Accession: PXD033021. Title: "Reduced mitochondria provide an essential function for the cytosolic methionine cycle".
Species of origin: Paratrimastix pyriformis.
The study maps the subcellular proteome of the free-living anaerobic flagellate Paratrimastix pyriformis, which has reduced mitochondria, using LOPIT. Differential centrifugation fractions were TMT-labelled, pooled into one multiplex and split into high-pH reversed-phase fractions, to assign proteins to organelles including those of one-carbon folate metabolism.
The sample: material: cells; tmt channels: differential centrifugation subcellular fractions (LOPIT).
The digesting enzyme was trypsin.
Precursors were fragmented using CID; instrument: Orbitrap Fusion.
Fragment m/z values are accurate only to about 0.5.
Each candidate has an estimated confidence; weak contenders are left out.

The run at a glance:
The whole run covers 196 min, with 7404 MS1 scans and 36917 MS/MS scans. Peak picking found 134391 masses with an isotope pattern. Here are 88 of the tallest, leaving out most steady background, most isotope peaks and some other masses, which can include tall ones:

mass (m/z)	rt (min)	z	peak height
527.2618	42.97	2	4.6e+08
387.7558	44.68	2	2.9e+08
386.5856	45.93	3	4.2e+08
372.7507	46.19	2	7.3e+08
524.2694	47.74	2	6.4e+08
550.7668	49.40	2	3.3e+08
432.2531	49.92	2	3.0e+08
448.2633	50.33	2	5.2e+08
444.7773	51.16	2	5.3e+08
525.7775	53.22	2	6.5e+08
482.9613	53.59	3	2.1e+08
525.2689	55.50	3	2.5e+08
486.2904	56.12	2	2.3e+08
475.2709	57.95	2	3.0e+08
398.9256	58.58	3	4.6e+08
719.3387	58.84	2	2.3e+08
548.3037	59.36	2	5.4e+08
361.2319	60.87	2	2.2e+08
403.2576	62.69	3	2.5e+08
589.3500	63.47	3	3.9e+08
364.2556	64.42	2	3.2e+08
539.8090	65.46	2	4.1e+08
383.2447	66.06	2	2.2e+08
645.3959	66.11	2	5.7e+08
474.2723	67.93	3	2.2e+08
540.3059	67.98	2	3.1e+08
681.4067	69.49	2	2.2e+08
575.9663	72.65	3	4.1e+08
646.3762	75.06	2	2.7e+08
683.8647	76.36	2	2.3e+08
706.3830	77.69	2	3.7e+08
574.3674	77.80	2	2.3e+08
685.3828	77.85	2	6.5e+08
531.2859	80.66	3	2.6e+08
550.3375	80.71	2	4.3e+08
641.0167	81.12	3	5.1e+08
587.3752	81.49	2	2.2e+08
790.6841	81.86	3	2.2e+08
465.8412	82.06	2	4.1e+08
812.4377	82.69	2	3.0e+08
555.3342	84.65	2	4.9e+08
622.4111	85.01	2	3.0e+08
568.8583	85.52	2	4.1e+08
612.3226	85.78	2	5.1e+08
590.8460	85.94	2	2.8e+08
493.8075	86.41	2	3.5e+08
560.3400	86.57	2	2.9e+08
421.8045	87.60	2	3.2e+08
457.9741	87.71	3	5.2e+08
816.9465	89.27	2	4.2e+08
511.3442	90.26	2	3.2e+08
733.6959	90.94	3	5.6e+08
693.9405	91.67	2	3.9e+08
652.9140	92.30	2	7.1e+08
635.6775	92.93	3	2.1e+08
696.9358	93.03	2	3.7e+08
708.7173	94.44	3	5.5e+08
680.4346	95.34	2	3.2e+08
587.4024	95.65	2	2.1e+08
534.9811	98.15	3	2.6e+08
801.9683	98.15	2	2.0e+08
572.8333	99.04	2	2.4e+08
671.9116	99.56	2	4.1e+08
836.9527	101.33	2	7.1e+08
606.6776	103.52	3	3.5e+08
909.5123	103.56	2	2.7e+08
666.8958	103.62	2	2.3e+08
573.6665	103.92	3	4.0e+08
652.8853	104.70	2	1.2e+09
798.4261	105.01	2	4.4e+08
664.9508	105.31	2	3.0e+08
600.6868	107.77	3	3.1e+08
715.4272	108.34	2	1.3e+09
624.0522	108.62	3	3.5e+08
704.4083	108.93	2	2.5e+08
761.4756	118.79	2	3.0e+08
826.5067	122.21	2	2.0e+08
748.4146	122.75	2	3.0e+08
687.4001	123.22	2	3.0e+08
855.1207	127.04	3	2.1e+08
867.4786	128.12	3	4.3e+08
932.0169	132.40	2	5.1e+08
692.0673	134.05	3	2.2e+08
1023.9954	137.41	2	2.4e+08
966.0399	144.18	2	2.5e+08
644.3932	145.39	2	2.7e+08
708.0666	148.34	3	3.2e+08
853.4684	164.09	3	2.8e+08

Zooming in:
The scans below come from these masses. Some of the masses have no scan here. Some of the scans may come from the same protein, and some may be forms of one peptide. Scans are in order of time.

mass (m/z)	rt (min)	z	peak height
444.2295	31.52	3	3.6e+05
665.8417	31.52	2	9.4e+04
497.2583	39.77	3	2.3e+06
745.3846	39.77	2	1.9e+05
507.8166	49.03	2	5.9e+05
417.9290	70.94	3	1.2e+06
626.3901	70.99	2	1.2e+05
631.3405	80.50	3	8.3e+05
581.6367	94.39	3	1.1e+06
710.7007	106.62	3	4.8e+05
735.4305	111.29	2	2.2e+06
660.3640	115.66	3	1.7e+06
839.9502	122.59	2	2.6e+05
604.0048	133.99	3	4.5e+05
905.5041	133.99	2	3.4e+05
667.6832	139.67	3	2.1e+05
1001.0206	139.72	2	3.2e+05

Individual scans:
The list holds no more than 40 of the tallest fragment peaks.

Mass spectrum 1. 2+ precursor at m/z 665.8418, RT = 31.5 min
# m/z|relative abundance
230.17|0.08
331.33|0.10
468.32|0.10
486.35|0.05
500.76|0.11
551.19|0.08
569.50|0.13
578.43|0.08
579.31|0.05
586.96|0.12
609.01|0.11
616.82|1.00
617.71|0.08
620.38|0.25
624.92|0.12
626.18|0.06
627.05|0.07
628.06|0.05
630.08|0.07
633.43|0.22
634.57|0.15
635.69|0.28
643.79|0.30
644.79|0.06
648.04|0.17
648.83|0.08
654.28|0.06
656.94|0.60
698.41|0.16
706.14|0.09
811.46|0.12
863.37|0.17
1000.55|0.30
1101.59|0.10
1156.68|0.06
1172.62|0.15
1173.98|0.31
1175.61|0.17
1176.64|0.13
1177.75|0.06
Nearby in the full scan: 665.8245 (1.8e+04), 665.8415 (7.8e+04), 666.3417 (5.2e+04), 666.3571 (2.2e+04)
Likeliest peptide: (+229.16)-THTELC(+57.02)QGR
Certainty: 99%
Source protein: Dedicator of cytokinesis protein 7 (PAPYR_8543, A0ABQ8UAH6)
Peak assignments: 656.94 = p-H2O^2, 1000.55 = y8, 633.43 = y5, 863.37 = y7, 698.41 = b4, 569.50 = b3, 811.46 = b5, 500.76 = y8^2, 331.33 = b1, 468.32 = b2, 551.19 = b3-H2O, 1156.68 = b8, 486.35 = b6^2

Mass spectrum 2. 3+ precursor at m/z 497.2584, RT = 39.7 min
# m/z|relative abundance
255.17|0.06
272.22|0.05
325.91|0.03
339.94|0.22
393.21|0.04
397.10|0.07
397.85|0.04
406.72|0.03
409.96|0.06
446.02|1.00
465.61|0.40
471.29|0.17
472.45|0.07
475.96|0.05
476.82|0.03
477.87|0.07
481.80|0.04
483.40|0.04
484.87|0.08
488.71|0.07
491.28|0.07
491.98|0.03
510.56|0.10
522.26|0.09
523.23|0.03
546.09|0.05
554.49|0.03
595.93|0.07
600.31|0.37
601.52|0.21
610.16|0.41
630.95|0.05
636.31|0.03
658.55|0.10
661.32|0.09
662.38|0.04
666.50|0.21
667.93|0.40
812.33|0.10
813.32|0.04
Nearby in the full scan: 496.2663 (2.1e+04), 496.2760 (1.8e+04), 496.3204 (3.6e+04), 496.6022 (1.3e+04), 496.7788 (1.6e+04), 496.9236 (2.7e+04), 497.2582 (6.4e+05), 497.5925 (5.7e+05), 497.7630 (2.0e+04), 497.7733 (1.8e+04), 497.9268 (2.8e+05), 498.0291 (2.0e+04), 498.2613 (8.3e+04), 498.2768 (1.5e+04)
Likeliest peptide: (+229.16)-YERPDEAQPR
Certainty: 99%
Source protein: Uncharacterized protein (PAPYR_2284, A0ABQ8USD0)
Peak assignments: 446.02 = b5^2, 610.16 = b8^2, 600.31 = y5, 339.94 = b3^2, 471.29 = y4, 658.55 = b9^2, 510.56 = b6^2, 812.33 = y7, 661.32 = b3-NH3, 522.26 = b2, 484.87 = y8^2, 472.45 = y4 iso1, 255.17 = y2-NH3, 272.22 = y2, 393.21 = b1, 813.32 = y7 iso1, 662.38 = b3-NH3 iso1, 406.72 = y7^2, 523.23 = b2 iso1

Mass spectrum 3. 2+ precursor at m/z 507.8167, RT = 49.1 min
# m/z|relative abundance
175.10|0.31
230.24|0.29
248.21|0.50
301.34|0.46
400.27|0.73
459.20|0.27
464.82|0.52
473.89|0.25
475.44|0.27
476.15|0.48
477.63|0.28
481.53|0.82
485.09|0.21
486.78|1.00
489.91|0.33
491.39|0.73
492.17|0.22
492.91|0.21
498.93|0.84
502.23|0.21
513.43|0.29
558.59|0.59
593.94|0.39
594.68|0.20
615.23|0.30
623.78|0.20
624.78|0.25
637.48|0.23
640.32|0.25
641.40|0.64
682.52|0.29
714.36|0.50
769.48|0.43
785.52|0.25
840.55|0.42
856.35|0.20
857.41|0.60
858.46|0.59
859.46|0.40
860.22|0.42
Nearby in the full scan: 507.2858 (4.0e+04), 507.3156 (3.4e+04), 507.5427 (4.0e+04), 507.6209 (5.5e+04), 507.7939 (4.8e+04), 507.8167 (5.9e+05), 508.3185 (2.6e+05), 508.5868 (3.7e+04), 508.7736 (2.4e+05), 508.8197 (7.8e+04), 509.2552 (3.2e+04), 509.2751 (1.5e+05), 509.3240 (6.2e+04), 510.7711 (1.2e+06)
Likeliest peptide: (+229.16)-AVLQQAR
Certainty: 99%
Source protein: RNA helicase (PAPYR_7785, A0ABQ8UFG0)
Peak assignments: 498.93 = p-H2O^2, 400.27 = b2, 641.40 = b4, 714.36 = y6, 301.34 = b1, 769.48 = b5, 840.55 = b6, 175.10 = y1, 615.23 = y5, 513.43 = b3, 502.23 = y4

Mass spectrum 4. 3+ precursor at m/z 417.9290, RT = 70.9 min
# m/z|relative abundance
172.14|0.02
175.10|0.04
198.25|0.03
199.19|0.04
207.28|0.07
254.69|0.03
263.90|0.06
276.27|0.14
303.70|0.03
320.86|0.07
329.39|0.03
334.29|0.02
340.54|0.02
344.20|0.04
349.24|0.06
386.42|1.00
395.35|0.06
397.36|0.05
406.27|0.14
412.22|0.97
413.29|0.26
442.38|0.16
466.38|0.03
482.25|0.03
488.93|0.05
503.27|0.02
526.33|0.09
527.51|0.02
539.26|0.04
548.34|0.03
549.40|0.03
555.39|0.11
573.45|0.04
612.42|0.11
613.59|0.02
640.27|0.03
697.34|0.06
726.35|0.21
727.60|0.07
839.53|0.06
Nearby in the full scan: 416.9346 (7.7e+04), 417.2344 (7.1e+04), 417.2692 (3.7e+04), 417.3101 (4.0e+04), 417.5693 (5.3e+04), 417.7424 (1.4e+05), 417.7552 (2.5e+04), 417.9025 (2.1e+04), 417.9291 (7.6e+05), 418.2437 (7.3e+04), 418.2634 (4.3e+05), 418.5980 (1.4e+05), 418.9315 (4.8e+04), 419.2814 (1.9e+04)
Likeliest peptide: (+229.16)-VLLGNLHTR
Certainty: 99%
Source protein: Uncharacterized protein (PAPYR_2284, A0ABQ8USD0)
Peak assignments: 412.22 = p-H2O^3, 726.35 = b5, 442.38 = b2, 276.27 = y2, 555.39 = b3, 612.42 = b4, 526.33 = y4, 320.86 = y5^2, 349.24 = y6^2, 697.34 = y6, 839.53 = b6, 488.93 = b7^2, 175.10 = y1, 539.26 = b8^2, 640.27 = y5, 527.51 = y4 iso1, 613.59 = b4 iso1

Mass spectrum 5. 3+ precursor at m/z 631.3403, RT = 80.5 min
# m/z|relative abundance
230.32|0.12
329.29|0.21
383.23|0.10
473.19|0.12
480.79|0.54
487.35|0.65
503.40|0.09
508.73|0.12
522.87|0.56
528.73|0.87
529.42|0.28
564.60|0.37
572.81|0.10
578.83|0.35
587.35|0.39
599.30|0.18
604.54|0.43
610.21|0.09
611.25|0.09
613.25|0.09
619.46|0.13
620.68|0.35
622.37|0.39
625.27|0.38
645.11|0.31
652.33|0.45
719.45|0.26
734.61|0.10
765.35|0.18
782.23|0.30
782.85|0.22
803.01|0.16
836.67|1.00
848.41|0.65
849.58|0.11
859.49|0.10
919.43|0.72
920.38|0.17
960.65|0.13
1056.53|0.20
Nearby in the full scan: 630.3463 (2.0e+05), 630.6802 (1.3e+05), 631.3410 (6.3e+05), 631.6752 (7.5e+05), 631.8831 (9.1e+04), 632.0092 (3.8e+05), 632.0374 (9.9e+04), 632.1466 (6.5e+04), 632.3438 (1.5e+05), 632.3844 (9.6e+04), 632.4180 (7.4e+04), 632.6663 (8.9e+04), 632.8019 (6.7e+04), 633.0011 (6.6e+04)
Likeliest peptide: (+229.16)-VPPEIAHAEDTSGAIR
Certainty: 99%
Source protein: RNA helicase (PAPYR_7785, A0ABQ8UFG0)
Peak assignments: 836.67 = b6, 528.73 = y10^2, 919.43 = y9, 487.35 = b7^2, 848.41 = y8, 522.87 = b8^2, 652.33 = b4, 604.54 = y6, 587.35 = b9^2, 625.27 = p-H2O^3, 564.60 = y11^2, 620.68 = y12^2, 645.11 = b10^2, 782.23 = y15^2, 719.45 = y7, 329.29 = b1, 1056.53 = y10, 765.35 = b5, 920.38 = y9 iso1, 803.01 = b14^2, 849.58 = y8 iso1, 859.49 = b15^2, 503.40 = y5

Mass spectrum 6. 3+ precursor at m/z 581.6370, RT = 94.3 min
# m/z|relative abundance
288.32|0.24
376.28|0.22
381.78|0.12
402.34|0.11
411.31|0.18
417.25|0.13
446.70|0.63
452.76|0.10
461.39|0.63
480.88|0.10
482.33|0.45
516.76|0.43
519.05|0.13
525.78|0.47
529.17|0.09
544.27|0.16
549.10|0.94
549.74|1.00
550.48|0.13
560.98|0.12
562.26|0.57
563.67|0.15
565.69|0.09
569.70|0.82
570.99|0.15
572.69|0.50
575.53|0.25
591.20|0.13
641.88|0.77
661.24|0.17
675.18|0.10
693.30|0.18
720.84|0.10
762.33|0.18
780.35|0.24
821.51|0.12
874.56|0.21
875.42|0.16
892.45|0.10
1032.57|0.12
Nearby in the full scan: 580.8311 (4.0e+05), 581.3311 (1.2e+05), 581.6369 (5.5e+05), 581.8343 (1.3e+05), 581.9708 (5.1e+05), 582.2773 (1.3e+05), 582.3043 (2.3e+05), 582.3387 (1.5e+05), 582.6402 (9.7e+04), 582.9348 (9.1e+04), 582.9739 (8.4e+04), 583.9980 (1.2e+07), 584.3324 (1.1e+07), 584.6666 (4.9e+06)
Likeliest peptide: (+229.16)-IVESYAASMTGTQR
Certainty: 99%
Source protein: Dedicator of cytokinesis protein 7 (PAPYR_8543, A0ABQ8UAH6)
Peak assignments: 641.88 = b10^2, 461.39 = y4 or y9^2, 446.70 = b6^2, 562.26 = y5, 525.78 = b8^2, 482.33 = b7^2, 516.76 = b8-H2O^2, 780.35 = y7, 874.56 = b6-H2O, 762.33 = y7-H2O, 693.30 = y6, 411.31 = b5^2, 544.27 = y5-H2O, 417.25 = y8-H2O^2, 591.20 = b9^2, 1032.57 = b8-H2O, 821.51 = b5, 381.78 = y7-H2O^2, 892.45 = b6, 720.84 = b12^2, 452.76 = y9-H2O^2

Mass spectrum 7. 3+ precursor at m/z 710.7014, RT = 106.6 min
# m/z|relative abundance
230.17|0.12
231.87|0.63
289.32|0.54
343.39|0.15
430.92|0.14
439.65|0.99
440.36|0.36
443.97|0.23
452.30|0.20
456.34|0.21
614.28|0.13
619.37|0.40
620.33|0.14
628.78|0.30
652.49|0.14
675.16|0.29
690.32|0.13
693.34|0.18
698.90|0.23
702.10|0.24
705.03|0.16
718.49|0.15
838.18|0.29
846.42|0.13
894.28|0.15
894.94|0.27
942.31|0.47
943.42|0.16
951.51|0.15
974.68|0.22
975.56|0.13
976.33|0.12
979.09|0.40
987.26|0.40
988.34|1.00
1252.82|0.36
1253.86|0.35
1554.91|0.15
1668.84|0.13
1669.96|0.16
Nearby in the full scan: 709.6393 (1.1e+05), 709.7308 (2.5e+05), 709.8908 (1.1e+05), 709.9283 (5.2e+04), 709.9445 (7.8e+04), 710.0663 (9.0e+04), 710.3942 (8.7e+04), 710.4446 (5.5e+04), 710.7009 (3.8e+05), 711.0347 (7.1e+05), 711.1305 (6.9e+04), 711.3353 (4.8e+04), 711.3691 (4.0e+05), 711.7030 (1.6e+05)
Likeliest peptide: (+229.16)-LIYVQGAYDSVDDMRR
Certainty: 99%
Source protein: Glucose-6-phosphate 1-dehydrogenase (PAPYR_3263, A0ABQ8UN60)
Peak assignments: 439.65 = y7^2, 231.87 = y3^2, 289.32 = y4^2, 619.37 = b3, 1252.82 = b9, 1253.86 = b9 iso1, 838.18 = y14^2, 974.68 = b7, 456.34 = b2, 452.30 = b6^2, 705.03 = p-H2O^3, 1669.96 = b13 iso1, 894.28 = y15^2, 718.49 = b4, 343.39 = b1, 620.33 = b3 iso1, 975.56 = b7 iso1, 846.42 = b5, 1668.84 = b13, 614.28 = y10^2

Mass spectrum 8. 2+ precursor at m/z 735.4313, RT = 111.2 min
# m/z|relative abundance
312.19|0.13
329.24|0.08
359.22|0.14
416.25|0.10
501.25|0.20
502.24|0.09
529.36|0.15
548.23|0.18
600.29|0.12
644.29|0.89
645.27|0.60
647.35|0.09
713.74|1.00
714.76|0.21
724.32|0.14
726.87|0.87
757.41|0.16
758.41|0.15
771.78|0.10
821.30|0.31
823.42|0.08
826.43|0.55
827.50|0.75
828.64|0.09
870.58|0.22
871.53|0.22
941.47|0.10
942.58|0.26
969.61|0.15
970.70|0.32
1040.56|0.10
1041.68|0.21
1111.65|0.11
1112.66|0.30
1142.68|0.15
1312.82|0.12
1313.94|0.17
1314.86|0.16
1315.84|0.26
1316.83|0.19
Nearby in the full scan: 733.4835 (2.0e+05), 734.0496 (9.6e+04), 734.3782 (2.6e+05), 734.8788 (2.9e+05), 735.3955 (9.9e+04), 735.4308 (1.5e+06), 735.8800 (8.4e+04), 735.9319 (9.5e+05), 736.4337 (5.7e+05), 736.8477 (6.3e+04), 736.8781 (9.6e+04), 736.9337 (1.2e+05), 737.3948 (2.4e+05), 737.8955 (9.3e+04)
Likeliest peptide: (+229.16)-EGIDILVATPGR
Certainty: 99%
Source protein: RNA helicase (PAPYR_7785, A0ABQ8UFG0)
Peak assignments: 644.29 = b4, 726.87 = p-H2O^2, 826.43 = y8, 870.58 = b6, 501.25 = y5, 757.41 = b5, 969.61 = b7, 529.36 = b3, 359.22 = b1, 312.19 = y3-NH3, 600.29 = y6, 1111.65 = y11, 1040.56 = b8, 416.25 = b2, 941.47 = y9, 502.24 = y5 iso1, 329.24 = y3

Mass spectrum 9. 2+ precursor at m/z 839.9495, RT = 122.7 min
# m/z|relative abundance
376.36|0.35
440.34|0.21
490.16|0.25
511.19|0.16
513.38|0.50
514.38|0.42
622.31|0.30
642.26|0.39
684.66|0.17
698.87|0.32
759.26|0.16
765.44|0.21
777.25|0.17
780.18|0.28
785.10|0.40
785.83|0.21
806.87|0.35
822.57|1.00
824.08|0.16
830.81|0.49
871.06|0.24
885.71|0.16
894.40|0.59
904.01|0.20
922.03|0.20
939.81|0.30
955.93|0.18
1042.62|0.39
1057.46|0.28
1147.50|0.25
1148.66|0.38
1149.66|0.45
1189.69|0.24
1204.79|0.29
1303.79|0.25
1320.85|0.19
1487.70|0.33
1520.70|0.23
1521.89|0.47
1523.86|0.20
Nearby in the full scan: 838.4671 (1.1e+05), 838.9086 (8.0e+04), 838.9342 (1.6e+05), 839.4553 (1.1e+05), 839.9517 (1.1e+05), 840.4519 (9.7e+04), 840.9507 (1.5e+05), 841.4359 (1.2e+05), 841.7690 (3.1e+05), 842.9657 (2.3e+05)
Likeliest peptide: (+229.16)-EMFQEYFVK(+229.16)
Certainty: 99%
Source protein: Dedicator of cytokinesis protein 7 (PAPYR_8543, A0ABQ8UAH6)
Peak assignments: 894.40 = b5, 830.81 = p-H2O^2, 1042.62 = y6, 376.36 = y1, 622.31 = y3, 1204.79 = b7, 1057.46 = b6, 490.16 = b2, 1303.79 = b8 or y8-NH3, 1189.69 = y7, 765.44 = b4, 1320.85 = y8

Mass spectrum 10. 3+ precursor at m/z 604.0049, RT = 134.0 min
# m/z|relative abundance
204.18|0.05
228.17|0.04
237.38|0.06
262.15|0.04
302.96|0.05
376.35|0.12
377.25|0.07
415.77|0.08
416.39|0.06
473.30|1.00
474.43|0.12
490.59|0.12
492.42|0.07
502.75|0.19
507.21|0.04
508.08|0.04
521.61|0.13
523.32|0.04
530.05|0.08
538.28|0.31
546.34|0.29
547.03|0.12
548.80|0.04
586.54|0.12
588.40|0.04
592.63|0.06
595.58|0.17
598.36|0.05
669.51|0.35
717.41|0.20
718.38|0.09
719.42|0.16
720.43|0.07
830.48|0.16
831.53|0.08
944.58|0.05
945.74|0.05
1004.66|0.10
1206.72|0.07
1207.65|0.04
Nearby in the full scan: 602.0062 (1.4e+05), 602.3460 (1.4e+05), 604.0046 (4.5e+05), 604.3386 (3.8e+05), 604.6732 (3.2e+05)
Likeliest peptide: (+229.16)-GVTMVINFDMPK(+229.16)
Certainty: 99%
Source protein: RNA helicase (PAPYR_7785, A0ABQ8UFG0)
Peak assignments: 473.30 = y2, 669.51 = b10^2, 538.28 = y7-H2O^2, 546.34 = b8^2, 717.41 = b5, 830.48 = b6, 719.42 = y4, 474.43 = y2 iso1, 490.59 = y6^2, 376.35 = y1, 718.38 = b5 iso1, 831.53 = b6 iso1, 415.77 = b6^2, 720.43 = y4 iso1, 1206.72 = b9, 237.38 = y2^2, 944.58 = b7, 598.36 = p-H2O^3, 1207.65 = b9 iso1

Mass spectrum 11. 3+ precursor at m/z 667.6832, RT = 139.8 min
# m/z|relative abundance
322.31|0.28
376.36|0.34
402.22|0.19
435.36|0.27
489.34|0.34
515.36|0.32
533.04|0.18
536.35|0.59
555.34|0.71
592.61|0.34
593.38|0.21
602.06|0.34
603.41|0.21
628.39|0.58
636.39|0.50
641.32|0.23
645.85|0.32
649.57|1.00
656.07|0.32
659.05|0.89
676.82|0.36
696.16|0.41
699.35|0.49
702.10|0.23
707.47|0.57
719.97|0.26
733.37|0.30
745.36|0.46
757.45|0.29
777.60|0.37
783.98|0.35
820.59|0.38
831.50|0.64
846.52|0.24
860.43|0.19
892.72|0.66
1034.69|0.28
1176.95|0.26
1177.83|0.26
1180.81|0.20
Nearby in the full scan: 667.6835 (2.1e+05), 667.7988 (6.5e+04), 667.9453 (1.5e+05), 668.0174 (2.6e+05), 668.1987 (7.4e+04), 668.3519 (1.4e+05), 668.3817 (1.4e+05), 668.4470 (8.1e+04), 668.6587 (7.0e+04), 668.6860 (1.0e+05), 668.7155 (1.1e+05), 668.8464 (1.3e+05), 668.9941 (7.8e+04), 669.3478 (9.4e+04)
Likeliest peptide: (+229.16)-MLEAASNYDGALTIFR
Certainty: 99%
Source protein: Uncharacterized protein (PAPYR_2284, A0ABQ8USD0)
Peak assignments: 649.57 = y5, 555.34 = b8^2, 892.72 = y8, 831.50 = b14-H2O^2, 536.35 = y4, 745.36 = b5, 777.60 = y7, 676.82 = b11^2, 783.98 = b13^2, 733.37 = b12^2, 322.31 = y2, 435.36 = y3, 641.32 = b10^2, 603.41 = b3

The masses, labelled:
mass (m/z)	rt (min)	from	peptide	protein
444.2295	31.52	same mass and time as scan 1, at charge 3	(+229.16)-THTELC(+57.02)QGR	Dedicator of cytokinesis protein 7 (A0ABQ8UAH6)
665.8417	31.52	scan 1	(+229.16)-THTELC(+57.02)QGR	Dedicator of cytokinesis protein 7 (A0ABQ8UAH6)
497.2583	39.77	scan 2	(+229.16)-YERPDEAQPR	Uncharacterized protein (A0ABQ8USD0)
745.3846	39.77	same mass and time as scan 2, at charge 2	(+229.16)-YERPDEAQPR	Uncharacterized protein (A0ABQ8USD0)
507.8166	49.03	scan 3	(+229.16)-AVLQQAR	RNA helicase (A0ABQ8UFG0)
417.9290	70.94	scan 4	(+229.16)-VLLGNLHTR	Uncharacterized protein (A0ABQ8USD0)
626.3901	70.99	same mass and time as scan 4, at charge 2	(+229.16)-VLLGNLHTR	Uncharacterized protein (A0ABQ8USD0)
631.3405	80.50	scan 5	(+229.16)-VPPEIAHAEDTSGAIR	RNA helicase (A0ABQ8UFG0)
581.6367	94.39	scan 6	(+229.16)-IVESYAASMTGTQR	Dedicator of cytokinesis protein 7 (A0ABQ8UAH6)
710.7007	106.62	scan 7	(+229.16)-LIYVQGAYDSVDDMRR	Glucose-6-phosphate 1-dehydrogenase (A0ABQ8UN60)
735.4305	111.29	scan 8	(+229.16)-EGIDILVATPGR	RNA helicase (A0ABQ8UFG0)
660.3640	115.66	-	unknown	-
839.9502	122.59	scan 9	(+229.16)-EMFQEYFVK(+229.16)	Dedicator of cytokinesis protein 7 (A0ABQ8UAH6)
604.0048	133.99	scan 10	(+229.16)-GVTMVINFDMPK(+229.16)	RNA helicase (A0ABQ8UFG0)
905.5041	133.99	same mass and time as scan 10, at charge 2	(+229.16)-GVTMVINFDMPK(+229.16)	RNA helicase (A0ABQ8UFG0)
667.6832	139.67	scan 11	(+229.16)-MLEAASNYDGALTIFR	Uncharacterized protein (A0ABQ8USD0)
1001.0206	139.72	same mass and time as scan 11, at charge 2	(+229.16)-MLEAASNYDGALTIFR	Uncharacterized protein (A0ABQ8USD0)

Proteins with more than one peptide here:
- Scans 1, 6 and 9: 3 peptides of Dedicator of cytokinesis protein 7 (PAPYR_8543, A0ABQ8UAH6). These scans cover residues 321-334, 904-912 and 1059-1067 of its 1419 residues.
- Scans 2, 4 and 11: 3 peptides of Uncharacterized protein (PAPYR_2284, A0ABQ8USD0). These scans cover residues 239-248, 810-818 and 862-877 of its 908 residues.
- Scans 3, 5, 8 and 10: 4 peptides of RNA helicase (PAPYR_7785, A0ABQ8UFG0). These scans cover residues 590-601, 754-760, 924-935 and 982-997 of its 1278 residues.